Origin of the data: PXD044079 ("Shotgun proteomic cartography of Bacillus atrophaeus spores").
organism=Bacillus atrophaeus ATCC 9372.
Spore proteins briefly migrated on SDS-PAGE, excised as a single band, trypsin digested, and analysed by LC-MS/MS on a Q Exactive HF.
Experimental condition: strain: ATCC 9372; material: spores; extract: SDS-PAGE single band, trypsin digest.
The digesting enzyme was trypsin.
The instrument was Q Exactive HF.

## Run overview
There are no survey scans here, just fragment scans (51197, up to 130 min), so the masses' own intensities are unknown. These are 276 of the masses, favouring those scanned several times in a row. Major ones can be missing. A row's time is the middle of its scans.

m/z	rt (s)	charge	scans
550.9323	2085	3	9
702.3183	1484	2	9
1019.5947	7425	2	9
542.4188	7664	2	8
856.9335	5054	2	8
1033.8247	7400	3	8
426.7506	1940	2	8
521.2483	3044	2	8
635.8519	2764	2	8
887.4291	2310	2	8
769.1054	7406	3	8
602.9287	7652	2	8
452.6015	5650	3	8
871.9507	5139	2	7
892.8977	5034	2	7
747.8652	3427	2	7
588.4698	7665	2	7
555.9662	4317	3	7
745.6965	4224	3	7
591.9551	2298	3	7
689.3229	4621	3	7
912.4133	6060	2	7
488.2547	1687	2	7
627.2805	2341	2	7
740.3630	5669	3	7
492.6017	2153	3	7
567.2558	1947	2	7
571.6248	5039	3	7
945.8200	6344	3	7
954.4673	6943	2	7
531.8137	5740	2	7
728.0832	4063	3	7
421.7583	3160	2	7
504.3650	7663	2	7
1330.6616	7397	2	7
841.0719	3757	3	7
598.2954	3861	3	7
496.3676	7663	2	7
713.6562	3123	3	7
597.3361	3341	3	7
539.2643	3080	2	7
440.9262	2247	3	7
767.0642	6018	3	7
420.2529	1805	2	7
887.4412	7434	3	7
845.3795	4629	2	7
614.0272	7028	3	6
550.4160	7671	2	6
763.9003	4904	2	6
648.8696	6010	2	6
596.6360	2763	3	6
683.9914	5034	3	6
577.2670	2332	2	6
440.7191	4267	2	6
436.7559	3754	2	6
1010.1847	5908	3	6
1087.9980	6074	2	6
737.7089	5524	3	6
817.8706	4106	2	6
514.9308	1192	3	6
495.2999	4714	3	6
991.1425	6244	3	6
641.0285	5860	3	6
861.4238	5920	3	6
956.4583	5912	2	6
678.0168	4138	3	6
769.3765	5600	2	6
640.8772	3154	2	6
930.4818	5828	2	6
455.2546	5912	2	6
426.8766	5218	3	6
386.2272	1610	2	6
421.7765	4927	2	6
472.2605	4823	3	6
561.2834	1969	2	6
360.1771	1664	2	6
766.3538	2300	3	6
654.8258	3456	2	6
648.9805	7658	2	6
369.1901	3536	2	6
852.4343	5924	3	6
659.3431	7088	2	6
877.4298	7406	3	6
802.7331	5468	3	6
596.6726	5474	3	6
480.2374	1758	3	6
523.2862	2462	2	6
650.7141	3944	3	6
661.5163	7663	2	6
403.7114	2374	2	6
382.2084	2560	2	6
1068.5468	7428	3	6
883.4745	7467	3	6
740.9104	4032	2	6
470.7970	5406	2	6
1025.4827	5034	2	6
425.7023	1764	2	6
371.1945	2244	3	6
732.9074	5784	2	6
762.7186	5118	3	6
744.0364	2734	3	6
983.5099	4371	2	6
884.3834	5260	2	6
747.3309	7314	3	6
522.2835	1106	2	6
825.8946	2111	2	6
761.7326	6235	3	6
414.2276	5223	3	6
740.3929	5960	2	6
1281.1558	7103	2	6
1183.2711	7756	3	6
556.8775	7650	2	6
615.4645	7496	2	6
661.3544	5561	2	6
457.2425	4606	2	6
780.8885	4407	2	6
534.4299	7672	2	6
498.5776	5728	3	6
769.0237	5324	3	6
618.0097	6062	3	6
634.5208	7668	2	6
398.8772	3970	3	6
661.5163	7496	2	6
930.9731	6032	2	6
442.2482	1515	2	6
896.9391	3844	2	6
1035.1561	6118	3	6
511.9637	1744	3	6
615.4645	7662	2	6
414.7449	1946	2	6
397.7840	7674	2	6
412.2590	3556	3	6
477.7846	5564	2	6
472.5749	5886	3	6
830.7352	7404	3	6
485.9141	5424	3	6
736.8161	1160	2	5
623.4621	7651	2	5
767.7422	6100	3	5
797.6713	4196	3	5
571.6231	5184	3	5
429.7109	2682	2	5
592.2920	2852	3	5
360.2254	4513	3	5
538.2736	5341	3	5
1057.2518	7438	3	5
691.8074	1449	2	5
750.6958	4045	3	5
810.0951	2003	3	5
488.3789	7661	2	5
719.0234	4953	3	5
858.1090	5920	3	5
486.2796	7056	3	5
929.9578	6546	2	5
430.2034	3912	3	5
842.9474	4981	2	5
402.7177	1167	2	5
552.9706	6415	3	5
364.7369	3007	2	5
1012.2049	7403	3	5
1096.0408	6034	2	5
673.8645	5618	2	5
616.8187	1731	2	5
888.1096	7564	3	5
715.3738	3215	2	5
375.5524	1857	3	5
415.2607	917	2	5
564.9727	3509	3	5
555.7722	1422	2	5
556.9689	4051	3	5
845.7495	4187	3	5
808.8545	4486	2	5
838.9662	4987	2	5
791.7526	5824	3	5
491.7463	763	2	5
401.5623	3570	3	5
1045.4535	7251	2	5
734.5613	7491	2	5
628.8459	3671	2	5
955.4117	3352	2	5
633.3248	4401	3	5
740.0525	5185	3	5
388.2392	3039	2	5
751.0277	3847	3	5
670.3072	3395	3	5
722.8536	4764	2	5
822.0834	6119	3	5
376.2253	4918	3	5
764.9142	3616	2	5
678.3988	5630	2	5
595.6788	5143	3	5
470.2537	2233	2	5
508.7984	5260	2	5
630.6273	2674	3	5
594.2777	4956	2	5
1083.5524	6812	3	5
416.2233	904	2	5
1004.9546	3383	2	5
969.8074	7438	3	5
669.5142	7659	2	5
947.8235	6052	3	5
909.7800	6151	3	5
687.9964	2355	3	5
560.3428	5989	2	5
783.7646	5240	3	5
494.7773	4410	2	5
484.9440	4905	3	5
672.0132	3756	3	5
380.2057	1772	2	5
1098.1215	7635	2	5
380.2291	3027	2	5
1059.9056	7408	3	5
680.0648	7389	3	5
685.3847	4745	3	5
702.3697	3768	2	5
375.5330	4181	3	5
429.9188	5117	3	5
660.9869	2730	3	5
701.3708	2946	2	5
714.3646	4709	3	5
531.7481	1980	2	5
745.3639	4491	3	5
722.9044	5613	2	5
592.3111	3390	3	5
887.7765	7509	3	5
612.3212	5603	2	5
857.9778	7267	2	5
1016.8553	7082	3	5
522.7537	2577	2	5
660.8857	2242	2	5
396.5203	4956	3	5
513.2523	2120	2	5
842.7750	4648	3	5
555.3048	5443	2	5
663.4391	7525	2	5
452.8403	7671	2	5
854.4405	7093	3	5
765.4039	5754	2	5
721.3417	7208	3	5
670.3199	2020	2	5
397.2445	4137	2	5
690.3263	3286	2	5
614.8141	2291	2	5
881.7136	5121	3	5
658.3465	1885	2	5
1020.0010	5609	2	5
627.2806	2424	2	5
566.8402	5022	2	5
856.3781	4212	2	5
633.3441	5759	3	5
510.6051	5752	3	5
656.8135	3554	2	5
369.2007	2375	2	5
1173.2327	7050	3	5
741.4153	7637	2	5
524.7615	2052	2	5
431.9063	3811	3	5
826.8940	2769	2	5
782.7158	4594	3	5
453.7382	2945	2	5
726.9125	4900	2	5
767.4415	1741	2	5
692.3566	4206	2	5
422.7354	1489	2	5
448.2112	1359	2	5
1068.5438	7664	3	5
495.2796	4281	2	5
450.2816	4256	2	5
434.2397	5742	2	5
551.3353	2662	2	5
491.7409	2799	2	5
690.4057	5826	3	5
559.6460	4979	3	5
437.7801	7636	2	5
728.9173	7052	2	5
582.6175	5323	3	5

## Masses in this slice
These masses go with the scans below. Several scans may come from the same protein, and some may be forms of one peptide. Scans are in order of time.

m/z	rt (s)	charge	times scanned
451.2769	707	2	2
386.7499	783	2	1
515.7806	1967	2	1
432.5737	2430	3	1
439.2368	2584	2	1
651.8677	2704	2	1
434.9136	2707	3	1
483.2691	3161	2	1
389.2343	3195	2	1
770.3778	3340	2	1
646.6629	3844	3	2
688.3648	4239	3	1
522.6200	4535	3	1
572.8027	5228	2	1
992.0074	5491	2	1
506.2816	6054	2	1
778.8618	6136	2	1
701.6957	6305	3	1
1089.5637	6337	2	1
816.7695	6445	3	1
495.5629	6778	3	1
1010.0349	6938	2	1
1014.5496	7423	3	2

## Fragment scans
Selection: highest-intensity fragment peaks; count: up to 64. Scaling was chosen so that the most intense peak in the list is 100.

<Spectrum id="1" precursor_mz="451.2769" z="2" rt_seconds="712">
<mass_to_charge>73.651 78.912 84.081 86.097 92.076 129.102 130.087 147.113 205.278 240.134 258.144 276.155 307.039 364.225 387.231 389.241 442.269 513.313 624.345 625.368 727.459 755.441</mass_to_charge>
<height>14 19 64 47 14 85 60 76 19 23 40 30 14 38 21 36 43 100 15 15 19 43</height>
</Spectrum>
Suggested sequence: RLKDIEK [60%]
Labelled peaks:
147.113,y1 +K
276.155,y2 +E
389.241,y3 +I
513.313,b4
755.441,b6 +IE
129.102,y1-18
130.087,y1-17
258.144,y2-18
364.225,y6-18^2+
442.269,parent-18^2+
84.081,immonium K-17
86.097,immonium L/I

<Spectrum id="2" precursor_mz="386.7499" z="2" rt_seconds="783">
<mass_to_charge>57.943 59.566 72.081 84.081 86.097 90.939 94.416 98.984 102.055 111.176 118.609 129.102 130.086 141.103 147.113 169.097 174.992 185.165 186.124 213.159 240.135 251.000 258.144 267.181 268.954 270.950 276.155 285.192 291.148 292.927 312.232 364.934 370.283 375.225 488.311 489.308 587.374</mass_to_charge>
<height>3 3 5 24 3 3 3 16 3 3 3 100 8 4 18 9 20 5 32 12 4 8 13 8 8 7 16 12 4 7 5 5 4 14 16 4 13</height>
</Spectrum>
Suggested sequence: GKVIVEK [99%]
Labelled peaks:
147.113,y1 +K
276.155,y2 +E
375.225,y3 +V
488.311,y4 +I
587.374,y5 +V
186.124,b2 +GK
285.192,b3 +V
129.102,y1-18
130.086,y1-17
258.144,y2-18
169.097,b2-17
267.181,b3-18
72.081,immonium V
84.081,immonium K-17
86.097,immonium L/I
102.055,immonium E

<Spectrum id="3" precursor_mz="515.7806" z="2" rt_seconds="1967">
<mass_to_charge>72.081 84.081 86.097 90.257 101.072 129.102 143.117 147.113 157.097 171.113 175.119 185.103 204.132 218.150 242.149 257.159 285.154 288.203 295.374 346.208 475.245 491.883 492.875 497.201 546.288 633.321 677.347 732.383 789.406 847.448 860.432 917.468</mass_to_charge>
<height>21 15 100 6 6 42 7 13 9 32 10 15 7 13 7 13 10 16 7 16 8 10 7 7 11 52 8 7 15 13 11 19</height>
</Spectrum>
Suggested sequence: IGAGVSAEAAGK [99%]
Labelled peaks:
147.113,y1 +K
204.132,y2 +G
346.208,y4 +AA
475.245,y5 +E
546.288,y6 +A
633.321,y7 +S
732.383,y8 +V
789.406,y9 +G
917.468,y11 +GA
171.113,b2 +IG
242.149,b3 +A
129.102,y1-18
257.159,y3-18
143.117,a2
157.097,internal GV
285.154,internal GAGV
72.081,immonium V
84.081,immonium K-17
86.097,immonium L/I

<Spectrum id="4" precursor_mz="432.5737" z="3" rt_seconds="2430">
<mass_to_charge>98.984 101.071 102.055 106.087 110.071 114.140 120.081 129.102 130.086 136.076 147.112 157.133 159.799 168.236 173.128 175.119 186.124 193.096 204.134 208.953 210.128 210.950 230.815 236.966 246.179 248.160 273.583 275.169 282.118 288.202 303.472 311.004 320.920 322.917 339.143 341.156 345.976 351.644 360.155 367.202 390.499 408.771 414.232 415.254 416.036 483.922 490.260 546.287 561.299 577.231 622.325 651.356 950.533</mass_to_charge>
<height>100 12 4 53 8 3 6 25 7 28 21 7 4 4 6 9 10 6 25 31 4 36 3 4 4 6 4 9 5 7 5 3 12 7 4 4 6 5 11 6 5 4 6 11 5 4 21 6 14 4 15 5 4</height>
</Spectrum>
Suggested sequence: SGHIINIASQAGK [99%]
Labelled peaks:
147.112,y1 +K
204.134,y2 +G
275.169,y3 +A
490.260,y5 +SQ
561.299,y6 +A
282.118,b3 +SGH
622.325,b6 +IIN
129.102,y1-18
130.086,y1-17
186.124,y2-18
101.071,immonium Q
110.071,immonium H

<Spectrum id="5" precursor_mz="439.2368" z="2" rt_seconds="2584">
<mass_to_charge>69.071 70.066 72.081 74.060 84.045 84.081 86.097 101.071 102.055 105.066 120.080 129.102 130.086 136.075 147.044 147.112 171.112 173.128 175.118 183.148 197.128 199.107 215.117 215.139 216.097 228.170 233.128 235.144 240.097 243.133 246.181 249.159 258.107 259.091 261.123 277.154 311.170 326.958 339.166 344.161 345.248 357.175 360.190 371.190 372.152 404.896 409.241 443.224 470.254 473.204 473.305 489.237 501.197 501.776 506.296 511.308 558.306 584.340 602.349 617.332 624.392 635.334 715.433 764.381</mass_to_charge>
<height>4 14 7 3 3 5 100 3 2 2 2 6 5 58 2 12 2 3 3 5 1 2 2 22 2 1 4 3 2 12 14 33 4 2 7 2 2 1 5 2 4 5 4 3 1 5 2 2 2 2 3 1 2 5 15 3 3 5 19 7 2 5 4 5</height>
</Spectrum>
Suggested sequence: IEEPYVK [99%]
Labelled peaks:
147.112,y1 +K
246.181,y2 +V
409.241,y3 +Y
506.296,y4 +P
635.334,y5 +E
764.381,y6 +E
243.133,b2 +IE
129.102,y1-18
130.086,y1-17
228.170,y2-18
617.332,y5-18
215.139,a2
233.128,internal PY-28
259.091,internal EE
261.123,internal PY
360.190,internal PYV
70.066,immonium P
72.081,immonium V
84.045,immonium E-18
84.081,immonium K-17
86.097,immonium L/I
102.055,immonium E
136.075,immonium Y
Further peaks fit a co-eluting peptide: YIEQVVK, charge 2, m/z 439.75; its peaks: b2 277.154, y3 345.248, y4 473.305, y5 602.349, y6 715.433

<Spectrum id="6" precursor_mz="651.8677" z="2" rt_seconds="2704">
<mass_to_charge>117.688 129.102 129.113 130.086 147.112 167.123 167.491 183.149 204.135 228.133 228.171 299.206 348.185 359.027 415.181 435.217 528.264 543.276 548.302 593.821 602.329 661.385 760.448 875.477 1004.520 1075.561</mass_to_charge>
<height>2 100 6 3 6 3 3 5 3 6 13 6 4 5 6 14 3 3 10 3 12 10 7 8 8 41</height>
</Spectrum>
Suggested sequence: VKAEDVIISGSGK [99%]
Labelled peaks:
147.112,y1 +K
204.135,y2 +G
348.185,y4 +GS
435.217,y5 +S
548.302,y6 +I
661.385,y7 +I
760.448,y8 +V
875.477,y9 +D
1004.520,y10 +E
1075.561,y11 +A
602.329,y12^2+ +K
228.171,b2 +VK
299.206,b3 +A
543.276,b5 +ED
129.102,y1-18
130.086,y1-17
593.821,y12-17^2+
415.181,internal AEDV

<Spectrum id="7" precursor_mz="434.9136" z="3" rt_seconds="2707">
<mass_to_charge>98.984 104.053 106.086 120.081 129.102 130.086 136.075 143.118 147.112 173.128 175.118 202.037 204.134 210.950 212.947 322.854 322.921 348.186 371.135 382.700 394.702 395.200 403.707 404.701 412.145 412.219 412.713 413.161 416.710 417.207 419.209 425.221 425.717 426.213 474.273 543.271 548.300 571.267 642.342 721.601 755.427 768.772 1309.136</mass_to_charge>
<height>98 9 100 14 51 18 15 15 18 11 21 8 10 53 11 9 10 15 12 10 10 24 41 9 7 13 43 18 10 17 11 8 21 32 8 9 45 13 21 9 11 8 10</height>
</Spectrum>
Same neutral mass as scan 6, at another charge and at about the same time. Shared peaks include scan 6's b5, y1, y2, y4 and y6.
Suggested sequence: VKAEDVIISGSGK [99%]
Labelled peaks:
147.112,y1 +K
204.134,y2 +G
348.186,y4 +GS
548.300,y6 +IS
543.271,b5
642.342,b6 +V
755.427,b7 +I
129.102,y1-18
130.086,y1-17
417.207,y5-18

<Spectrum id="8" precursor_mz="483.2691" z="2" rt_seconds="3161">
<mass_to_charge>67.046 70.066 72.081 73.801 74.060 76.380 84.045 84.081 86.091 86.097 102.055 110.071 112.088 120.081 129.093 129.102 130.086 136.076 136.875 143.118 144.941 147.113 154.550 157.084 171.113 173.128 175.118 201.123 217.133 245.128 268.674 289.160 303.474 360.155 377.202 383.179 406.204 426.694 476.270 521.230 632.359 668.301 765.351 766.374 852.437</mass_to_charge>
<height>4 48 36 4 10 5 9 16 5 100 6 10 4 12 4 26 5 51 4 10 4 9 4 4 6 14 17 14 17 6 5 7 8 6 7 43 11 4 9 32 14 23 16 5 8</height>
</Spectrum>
Suggested sequence: LGYGVVTEK [99%]
Labelled peaks:
147.113,y1 +K
377.202,y3 +TE
476.270,y4 +V
632.359,y6 +GV
852.437,y8 +GY
171.113,b2 +LG
129.102,y1-18
130.086,y1-17
143.118,a2
72.081,immonium V
74.060,immonium T
84.045,immonium E-18
84.081,immonium K-17
86.097,immonium L/I
102.055,immonium E
136.076,immonium Y

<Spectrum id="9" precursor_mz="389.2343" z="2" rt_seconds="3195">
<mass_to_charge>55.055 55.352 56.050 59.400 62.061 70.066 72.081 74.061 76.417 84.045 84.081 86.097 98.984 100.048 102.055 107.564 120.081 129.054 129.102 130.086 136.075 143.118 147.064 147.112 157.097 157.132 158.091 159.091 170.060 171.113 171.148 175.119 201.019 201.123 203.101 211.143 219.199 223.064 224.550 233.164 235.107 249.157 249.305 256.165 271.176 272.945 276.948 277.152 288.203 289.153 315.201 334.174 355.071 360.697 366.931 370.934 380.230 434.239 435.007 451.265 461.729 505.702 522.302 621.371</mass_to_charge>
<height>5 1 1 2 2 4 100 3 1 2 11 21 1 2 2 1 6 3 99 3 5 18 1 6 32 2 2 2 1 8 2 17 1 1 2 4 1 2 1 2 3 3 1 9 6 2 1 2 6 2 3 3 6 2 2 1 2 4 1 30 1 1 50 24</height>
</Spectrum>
Suggested sequence: GVVAYIR [99%]
Labelled peaks:
175.119,y1 +R
288.203,y2 +I
451.265,y3 +Y
522.302,y4 +A
621.371,y5 +V
157.097,b2 +GV
256.165,b3 +V
158.091,y1-17
271.176,y2-17
434.239,y3-17
129.102,a2
380.230,parent-18^2+
143.118,internal VA-28
171.113,internal VA
235.107,internal AY
249.157,internal YI-28
277.152,internal YI
334.174,internal VAY
72.081,immonium V
86.097,immonium L/I
136.075,immonium Y

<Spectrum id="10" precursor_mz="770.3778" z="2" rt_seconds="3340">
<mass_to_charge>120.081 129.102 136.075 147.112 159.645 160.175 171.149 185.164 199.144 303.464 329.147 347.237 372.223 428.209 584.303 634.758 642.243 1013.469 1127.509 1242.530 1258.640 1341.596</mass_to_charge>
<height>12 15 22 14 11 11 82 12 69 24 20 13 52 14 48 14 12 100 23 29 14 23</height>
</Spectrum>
Suggested sequence: VVVDNPSNMPDPQK [99%]
Labelled peaks:
147.112,y1 +K
372.223,y3 +PQ
584.303,y5 +PD
1013.469,y9
1127.509,y10 +N
1242.530,y11 +D
1341.596,y12 +V
199.144,b2 +VV
129.102,y1-18
171.149,a2
329.147,internal VDN
428.209,internal VVDN

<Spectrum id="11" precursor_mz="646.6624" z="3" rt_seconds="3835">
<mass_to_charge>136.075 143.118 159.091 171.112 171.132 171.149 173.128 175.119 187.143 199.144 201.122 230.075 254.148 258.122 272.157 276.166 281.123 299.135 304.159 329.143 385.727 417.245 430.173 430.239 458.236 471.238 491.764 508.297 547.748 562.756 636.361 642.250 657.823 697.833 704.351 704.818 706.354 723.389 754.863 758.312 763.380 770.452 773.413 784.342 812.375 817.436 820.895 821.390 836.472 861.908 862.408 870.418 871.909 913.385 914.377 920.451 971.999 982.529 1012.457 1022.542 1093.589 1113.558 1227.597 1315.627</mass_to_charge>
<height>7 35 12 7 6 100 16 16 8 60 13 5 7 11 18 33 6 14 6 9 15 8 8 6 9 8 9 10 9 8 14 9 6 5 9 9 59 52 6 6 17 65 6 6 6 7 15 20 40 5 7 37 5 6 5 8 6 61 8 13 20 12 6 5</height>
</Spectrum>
Relative to scan 10, this peptide measures about 398.22 Da heavier. Shared peaks include scan 10's b2. Shifted by that mass: scan 10's y3 to 770.452 (y6 here), y5 to 982.529 (y8 here).
Suggested sequence: VVVDNPSNMPDPQKIER [99%]
Labelled peaks:
175.119,y1 +R
304.159,y2 +E
417.245,y3 +I
770.452,y6 +PQK
385.727,y6^2+
982.529,y8 +PD
491.764,y8^2+
1113.558,y9 +M
1227.597,y10 +N
657.823,y11^2+ +S
706.354,y12^2+ +P
763.380,y13^2+ +N
820.895,y14^2+ +D
870.418,y15^2+ +V
199.144,b2 +VV
697.833,y12-17^2+
754.863,y13-17^2+
812.375,y14-17^2+
861.908,y15-17^2+
171.149,a2
230.075,internal DN
281.123,internal NPS-18
299.135,internal NPS
329.143,internal VDN
430.173,internal PSNM
642.250,internal PSNMPD
821.390,y14^2+ iso1
862.408,y15-17^2+ iso1

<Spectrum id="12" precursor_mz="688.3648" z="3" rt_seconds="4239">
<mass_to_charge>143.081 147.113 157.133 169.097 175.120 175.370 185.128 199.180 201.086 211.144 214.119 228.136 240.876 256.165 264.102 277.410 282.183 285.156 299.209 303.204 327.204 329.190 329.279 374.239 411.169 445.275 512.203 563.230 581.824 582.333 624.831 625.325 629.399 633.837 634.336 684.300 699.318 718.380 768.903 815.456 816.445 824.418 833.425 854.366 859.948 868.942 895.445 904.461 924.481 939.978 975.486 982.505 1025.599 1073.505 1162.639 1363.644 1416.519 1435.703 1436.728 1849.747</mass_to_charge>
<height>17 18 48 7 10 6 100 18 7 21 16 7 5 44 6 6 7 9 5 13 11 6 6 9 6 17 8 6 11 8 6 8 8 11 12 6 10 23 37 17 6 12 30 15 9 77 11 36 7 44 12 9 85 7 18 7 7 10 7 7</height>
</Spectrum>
Suggested sequence: LAAAAETGSEHPLGEAIAAGVK [99%]
Labelled peaks:
147.113,y1 +K
303.204,y3 +GV
374.239,y4 +A
445.275,y5 +A
629.399,y7 +AI
815.456,y9 +GE
1025.599,y11 +PL
718.380,y15^2+
768.903,y16^2+ +T
833.425,y17^2+ +E
868.942,y18^2+ +A
904.461,y19^2+ +A
939.978,y20^2+ +A
185.128,b2 +LA
256.165,b3 +A
327.204,b4 +A
824.418,y17-18^2+
157.133,a2
299.209,a4
143.081,internal AA
201.086,internal AE
211.144,internal PL
214.119,internal AAA
228.136,internal AGV
285.156,internal AAAA

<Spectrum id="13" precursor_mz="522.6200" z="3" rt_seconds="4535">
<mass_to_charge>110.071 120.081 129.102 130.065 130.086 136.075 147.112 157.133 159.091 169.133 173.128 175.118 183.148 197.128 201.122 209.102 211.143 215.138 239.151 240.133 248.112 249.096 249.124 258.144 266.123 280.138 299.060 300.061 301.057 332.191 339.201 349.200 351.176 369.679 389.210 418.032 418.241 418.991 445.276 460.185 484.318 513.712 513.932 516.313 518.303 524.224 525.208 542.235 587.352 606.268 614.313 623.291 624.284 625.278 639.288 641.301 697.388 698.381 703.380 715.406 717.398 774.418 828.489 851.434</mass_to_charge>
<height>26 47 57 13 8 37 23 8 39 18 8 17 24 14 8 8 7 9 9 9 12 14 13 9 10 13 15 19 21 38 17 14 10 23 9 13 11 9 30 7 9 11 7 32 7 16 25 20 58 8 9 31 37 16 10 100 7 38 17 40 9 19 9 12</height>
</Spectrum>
Suggested sequence: QHFEVPIQAAIGQK [99%]
Labelled peaks:
147.112,y1 +K
332.191,y3 +GQ
445.276,y4 +I
516.313,y5 +A
587.352,y6 +A
715.406,y7 +Q
828.489,y8 +I
266.123,b2 +QH
542.235,b4 +FE
641.301,b5 +V
369.679,b6^2+ +P
851.434,b7 +I
129.102,y1-18
130.086,y1-17
258.144,y2-17
698.381,y7-17
248.112,b2-18
249.096,b2-17
524.224,b4-18
525.208,b4-17
623.291,b5-18
169.133,internal VP-28
183.148,internal PI-28
197.128,internal VP
211.143,internal PI
339.201,internal PIQ
110.071,immonium H
120.081,immonium F

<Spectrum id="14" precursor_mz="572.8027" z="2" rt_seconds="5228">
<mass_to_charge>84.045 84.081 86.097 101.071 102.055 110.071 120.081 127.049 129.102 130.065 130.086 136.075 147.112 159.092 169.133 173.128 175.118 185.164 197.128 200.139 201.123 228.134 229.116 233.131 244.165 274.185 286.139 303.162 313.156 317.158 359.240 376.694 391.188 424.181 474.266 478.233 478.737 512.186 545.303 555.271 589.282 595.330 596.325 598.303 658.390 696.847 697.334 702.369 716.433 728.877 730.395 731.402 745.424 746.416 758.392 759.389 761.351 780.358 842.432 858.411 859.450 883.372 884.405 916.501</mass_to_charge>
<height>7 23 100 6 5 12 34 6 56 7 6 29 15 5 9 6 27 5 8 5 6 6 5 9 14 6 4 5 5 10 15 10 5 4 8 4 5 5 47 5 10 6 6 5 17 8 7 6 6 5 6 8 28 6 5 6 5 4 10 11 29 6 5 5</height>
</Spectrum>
Suggested sequence: GDLNSIADAIR [99%]
Labelled peaks:
175.118,y1 +R
359.240,y3 +AI
474.266,y4 +D
545.303,y5 +A
658.390,y6 +I
745.424,y7 +S
286.139,b3 +GDL
842.432,y8-17
86.097,immonium L/I

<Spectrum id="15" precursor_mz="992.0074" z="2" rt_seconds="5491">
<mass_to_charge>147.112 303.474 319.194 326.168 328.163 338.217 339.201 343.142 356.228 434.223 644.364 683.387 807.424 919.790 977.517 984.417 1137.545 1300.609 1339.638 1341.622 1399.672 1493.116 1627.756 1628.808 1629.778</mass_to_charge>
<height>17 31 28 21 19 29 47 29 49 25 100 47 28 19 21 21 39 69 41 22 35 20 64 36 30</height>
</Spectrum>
Suggested sequence: KLNPMVYC[+57.0215]GLYPIDTAK [99%]
Labelled peaks:
147.112,y1 +K
319.194,y3 +TA
434.223,y4 +D
644.364,y6 +PI
807.424,y7 +Y
977.517,y9 +GL
1137.545,y10 +C[+57.0215]
1300.609,y11 +Y
1399.672,y12 +V
1627.756,y14 +PM
356.228,b3 +KLN
683.387,b6 +PMV
1339.638,b11
338.217,b3-18
339.201,b3-17
326.168,internal PID
328.163,internal PMV
343.142,internal NPM

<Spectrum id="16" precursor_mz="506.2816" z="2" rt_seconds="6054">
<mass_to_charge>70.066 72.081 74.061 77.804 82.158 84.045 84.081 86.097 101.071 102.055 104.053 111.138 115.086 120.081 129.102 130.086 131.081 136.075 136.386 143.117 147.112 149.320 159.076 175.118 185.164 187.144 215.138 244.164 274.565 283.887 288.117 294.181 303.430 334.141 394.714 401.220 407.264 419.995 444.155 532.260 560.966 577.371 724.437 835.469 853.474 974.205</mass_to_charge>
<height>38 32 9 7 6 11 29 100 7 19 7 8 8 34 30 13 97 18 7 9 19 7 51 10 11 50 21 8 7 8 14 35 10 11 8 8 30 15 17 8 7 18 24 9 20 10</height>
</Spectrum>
Suggested sequence: SAEFGILFK [99%]
Labelled peaks:
147.112,y1 +K
294.181,y2 +F
407.264,y3 +L
577.371,y5 +GI
724.437,y6 +F
853.474,y7 +E
159.076,b2 +SA
288.117,b3 +E
129.102,y1-18
130.086,y1-17
835.469,y7-18
131.081,a2
334.141,internal EFG
84.045,immonium E-18
84.081,immonium K-17
86.097,immonium L/I
102.055,immonium E
120.081,immonium F

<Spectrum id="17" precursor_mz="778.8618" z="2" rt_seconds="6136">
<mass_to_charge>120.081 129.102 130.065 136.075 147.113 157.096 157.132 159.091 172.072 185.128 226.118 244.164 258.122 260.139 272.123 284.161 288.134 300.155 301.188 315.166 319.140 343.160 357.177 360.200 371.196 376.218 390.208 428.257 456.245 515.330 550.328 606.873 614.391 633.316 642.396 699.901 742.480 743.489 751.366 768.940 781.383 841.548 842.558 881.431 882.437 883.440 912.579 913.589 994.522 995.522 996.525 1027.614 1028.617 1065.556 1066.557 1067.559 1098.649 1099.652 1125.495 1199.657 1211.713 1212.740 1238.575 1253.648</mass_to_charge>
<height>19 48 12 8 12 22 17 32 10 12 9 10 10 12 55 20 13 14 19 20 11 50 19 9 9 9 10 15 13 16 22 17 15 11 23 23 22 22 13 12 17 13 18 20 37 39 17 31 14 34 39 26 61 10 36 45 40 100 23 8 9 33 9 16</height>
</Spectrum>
Suggested sequence: GNFIDMQYLDANR [90%]
Labelled peaks:
360.200,y3 +ANR
751.366,y6 +YLD
1125.495,y9 +DMQ
1238.575,y10 +I
172.072,b2 +GN
319.140,b3 +F
120.081,immonium F
136.075,immonium Y
Further peaks fit a co-eluting peptide: GVDALADAVKVTLGPK, charge 2, m/z 777.45; its peaks: y1 147.113, b2 157.096, y2 244.164, b3 272.123, y3 301.188, b4 343.160, b5 456.245, y7 742.480, y8 841.548, y10 1027.614, y11 1098.649

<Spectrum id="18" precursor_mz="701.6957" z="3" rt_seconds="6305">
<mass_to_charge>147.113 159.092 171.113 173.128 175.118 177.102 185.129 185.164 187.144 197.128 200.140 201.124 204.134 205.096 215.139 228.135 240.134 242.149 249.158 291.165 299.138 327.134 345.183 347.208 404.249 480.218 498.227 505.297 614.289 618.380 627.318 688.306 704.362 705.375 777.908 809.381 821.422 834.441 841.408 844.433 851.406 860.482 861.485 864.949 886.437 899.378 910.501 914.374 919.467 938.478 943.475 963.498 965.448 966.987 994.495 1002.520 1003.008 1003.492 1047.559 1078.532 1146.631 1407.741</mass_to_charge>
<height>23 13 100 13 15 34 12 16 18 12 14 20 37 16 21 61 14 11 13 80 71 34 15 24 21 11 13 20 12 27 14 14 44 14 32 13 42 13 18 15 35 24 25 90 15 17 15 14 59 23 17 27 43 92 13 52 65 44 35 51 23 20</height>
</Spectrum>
Suggested sequence: VAGFSSFGGFVKGEDLTISGK [99%]
Labelled peaks:
147.113,y1 +K
204.134,y2 +G
291.165,y3 +S
404.249,y4 +I
505.297,y5 +T
618.380,y6 +L
919.467,y9 +GED
1047.559,y10 +K
1146.631,y11 +V
1407.741,y14 +GGF
777.908,y15^2+ +F
821.422,y16^2+ +S
864.949,y17^2+ +S
938.478,y18^2+ +F
966.987,y19^2+ +G
171.113,b2 +VA
228.135,b3 +G
844.433,y8-18
841.408,b17-18^2+
200.140,a3
173.128,internal IS-28
177.102,internal GF-28
187.144,internal LT-28
197.128,internal LT-18
201.124,internal IS
205.096,internal GF
215.139,internal LT

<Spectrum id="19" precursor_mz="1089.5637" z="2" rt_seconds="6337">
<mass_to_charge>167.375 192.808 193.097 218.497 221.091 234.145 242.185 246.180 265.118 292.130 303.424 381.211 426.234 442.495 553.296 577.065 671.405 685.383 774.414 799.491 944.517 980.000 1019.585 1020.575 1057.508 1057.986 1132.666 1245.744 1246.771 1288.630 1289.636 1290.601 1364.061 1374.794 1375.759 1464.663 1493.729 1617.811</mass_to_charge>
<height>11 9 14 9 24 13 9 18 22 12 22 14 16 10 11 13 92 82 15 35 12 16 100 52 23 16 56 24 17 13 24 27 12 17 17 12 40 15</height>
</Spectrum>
Suggested sequence: GYASFDYELIGYKPSQLVK [99%]
Labelled peaks:
246.180,y2 +VK
671.405,y6
1019.585,y9 +GYK
1132.666,y10 +I
1245.744,y11 +L
1374.794,y12 +E
221.091,b2 +GY
292.130,b3 +A
193.097,a2
426.234,internal PSQL

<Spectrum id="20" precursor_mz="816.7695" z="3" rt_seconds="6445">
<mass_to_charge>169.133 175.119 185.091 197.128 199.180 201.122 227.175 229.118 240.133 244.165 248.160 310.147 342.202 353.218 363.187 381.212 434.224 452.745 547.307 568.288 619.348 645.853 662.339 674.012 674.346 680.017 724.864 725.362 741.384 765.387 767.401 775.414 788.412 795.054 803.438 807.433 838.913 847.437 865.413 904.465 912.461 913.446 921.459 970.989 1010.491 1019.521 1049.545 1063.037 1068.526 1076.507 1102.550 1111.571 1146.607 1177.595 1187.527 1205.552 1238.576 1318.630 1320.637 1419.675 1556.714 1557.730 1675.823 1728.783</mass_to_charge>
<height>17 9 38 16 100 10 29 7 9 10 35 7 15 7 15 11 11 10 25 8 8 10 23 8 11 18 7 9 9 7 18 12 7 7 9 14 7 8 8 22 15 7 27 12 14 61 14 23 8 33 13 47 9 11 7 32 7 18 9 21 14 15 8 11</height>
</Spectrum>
Suggested sequence: LLPSPVLTAHTIEGDEIDLADTK [99%]
Labelled peaks:
248.160,y2 +TK
363.187,y3 +D
434.224,y4 +A
547.307,y5 +L
662.339,y6 +D
775.414,y7 +I
904.465,y8 +E
1076.507,y10 +GD
1205.552,y11 +E
1318.630,y12 +I
1419.675,y13 +T
921.459,y17^2+
970.989,y18^2+ +V
1019.521,y19^2+ +P
1063.037,y20^2+ +S
1111.571,y21^2+ +P
227.175,b2 +LL
1187.527,y11-18
912.461,y17-18^2+
1102.550,y21-18^2+
199.180,a2
169.133,internal PV-28
185.091,internal PS
197.128,internal PV
201.122,internal ID-28
229.118,internal ID
342.202,internal IDL
381.212,internal PSPV

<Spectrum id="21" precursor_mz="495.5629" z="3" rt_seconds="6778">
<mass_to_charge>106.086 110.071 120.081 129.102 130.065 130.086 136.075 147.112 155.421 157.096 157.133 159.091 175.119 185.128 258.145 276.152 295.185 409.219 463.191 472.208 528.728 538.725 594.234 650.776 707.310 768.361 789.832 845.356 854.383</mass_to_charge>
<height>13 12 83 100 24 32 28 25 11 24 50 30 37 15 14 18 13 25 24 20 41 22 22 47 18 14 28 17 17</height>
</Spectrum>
Suggested sequence: ALIFDSLYDAYR + a calcium ion in place of two protons (+37.947 Da) (site open) [90%]
Labelled peaks:
175.119,y1 +R
409.219,y3 +AY
463.191,y7^2+
594.234,y9^2+ +FD
650.776,y10^2+ +I
707.310,y11^2+ +L
185.128,b2 +AL
157.133,a2
120.081,immonium F
136.075,immonium Y

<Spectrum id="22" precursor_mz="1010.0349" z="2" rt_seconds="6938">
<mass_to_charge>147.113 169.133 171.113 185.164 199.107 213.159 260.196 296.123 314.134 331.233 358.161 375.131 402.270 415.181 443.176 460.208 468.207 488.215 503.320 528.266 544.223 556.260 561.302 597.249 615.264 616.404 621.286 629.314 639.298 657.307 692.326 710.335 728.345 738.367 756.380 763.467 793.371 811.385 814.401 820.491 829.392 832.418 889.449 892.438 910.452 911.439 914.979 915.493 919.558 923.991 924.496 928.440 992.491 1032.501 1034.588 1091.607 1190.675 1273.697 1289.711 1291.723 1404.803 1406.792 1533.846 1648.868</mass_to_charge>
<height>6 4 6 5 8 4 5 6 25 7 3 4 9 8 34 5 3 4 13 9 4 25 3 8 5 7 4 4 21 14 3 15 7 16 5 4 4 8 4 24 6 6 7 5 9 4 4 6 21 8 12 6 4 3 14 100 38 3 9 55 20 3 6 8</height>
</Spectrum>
Suggested sequence: ATPTDELTVGDVGFLTAAIK [99%]
Labelled peaks:
147.113,y1 +K
260.196,y2 +I
331.233,y3 +A
402.270,y4 +A
503.320,y5 +T
616.404,y6 +L
763.467,y7 +F
820.491,y8 +G
919.558,y9 +V
1034.588,y10 +D
1091.607,y11 +G
1190.675,y12 +V
1291.723,y13 +T
1404.803,y14 +L
1533.846,y15 +E
1648.868,y16 +D
923.991,y18^2+ +PT
615.264,b6
728.345,b7 +L
829.392,b8 +T
914.979,y18-18^2+
468.207,b5-18
597.249,b6-18
710.335,b7-18
811.385,b8-18
910.452,b9-18
171.113,internal TP-28
199.107,internal TP
296.123,internal PTD-18
314.134,internal PTD
358.161,internal DEL
415.181,internal TPTD
443.176,internal PTDE
556.260,internal PTDEL
657.307,internal PTDELT
924.496,y18^2+ iso1

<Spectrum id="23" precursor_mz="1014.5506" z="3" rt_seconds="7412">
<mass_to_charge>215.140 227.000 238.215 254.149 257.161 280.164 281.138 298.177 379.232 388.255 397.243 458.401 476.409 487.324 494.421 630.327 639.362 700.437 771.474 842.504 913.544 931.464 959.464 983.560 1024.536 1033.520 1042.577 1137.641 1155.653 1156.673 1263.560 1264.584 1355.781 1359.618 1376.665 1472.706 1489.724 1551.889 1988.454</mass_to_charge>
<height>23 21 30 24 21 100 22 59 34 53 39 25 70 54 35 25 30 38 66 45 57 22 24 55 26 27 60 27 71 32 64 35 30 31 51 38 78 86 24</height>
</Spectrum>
Suggested sequence: no confident match
Several fragments fit a peptide of similar m/z: IGMTQVFAENGDLIPVTVIEAAANVVLQK, charge 3, m/z 1014.21; its peaks: y3 388.255, y4 487.324, b6 630.327, y6 700.437, y7 771.474, y8 842.504, y9 913.544, b12 1263.560, y13 1355.781

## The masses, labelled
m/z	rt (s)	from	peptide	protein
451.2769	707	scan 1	RLKDIEK (uncertain)	-
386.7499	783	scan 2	GKVIVEK	lepA
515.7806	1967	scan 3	IGAGVSAEAAGK	Copper-exporting P-type ATPase (A0ABN3ZDS4)
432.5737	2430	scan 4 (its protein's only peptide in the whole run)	SGHIINIASQAGK	Metabolite dehydrogenase, NAD-binding protein (A0ABM5LYW5) (rests on one peptide)
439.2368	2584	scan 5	IEEPYVK	lepA
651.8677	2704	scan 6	VKAEDVIISGSGK	YhbE (A0ABN3Z6F1)
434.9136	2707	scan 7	VKAEDVIISGSGK	YhbE (A0ABN3Z6F1)
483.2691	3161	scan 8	LGYGVVTEK	Copper-exporting P-type ATPase (A0ABN3ZDS4)
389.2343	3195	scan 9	GVVAYIR	lepA
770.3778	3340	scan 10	VVVDNPSNMPDPQK	lepA
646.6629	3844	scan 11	VVVDNPSNMPDPQKIER	lepA
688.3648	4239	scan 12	LAAAAETGSEHPLGEAIAAGVK	Copper-exporting P-type ATPase (A0ABN3ZDS4)
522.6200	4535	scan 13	QHFEVPIQAAIGQK	lepA
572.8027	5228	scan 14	GDLNSIADAIR	Copper-exporting P-type ATPase (A0ABN3ZDS4)
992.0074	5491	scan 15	KLNPMVYC[+57.0215]GLYPIDTAK	lepA
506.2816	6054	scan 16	SAEFGILFK	Copper-exporting P-type ATPase (A0ABN3ZDS4)
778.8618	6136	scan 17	GNFIDMQYLDANR	lepA
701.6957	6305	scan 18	VAGFSSFGGFVKGEDLTISGK	YhbE (A0ABN3Z6F1)
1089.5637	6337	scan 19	GYASFDYELIGYKPSQLVK	lepA
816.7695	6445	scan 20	LLPSPVLTAHTIEGDEIDLADTK	YhbE (A0ABN3Z6F1)
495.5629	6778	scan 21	ALIFDSLYDAYR + a calcium ion in place of two protons (+37.947 Da) (site open)	lepA
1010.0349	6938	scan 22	ATPTDELTVGDVGFLTAAIK	lepA
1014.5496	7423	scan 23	unknown	-

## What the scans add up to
- Scans 2, 5, 9, 10, 11, 13, 15, 17, 19, 21 and 22: 11 peptides of Elongation factor 4 (lepA, A0ABM5LZF6). These scans cover residues 203-221, 254-273, 300-316, 392-415, 437-449, 475-493, 519-525 and 533-546 of its 611 residues.
- Scans 3, 8, 12, 14 and 16: 5 peptides of Copper-exporting P-type ATPase (BATR1942_14710, A0ABN3ZDS4). These scans cover residues 66-74, 475-483, 529-550, 566-577 and 734-744 of its 803 residues.
- Scans 6, 7, 18 and 20: 3 peptides of YhbE (BATR1942_02070, A0ABN3Z6F1). These scans cover residues 51-63, 92-112 and 174-196 of its 236 residues.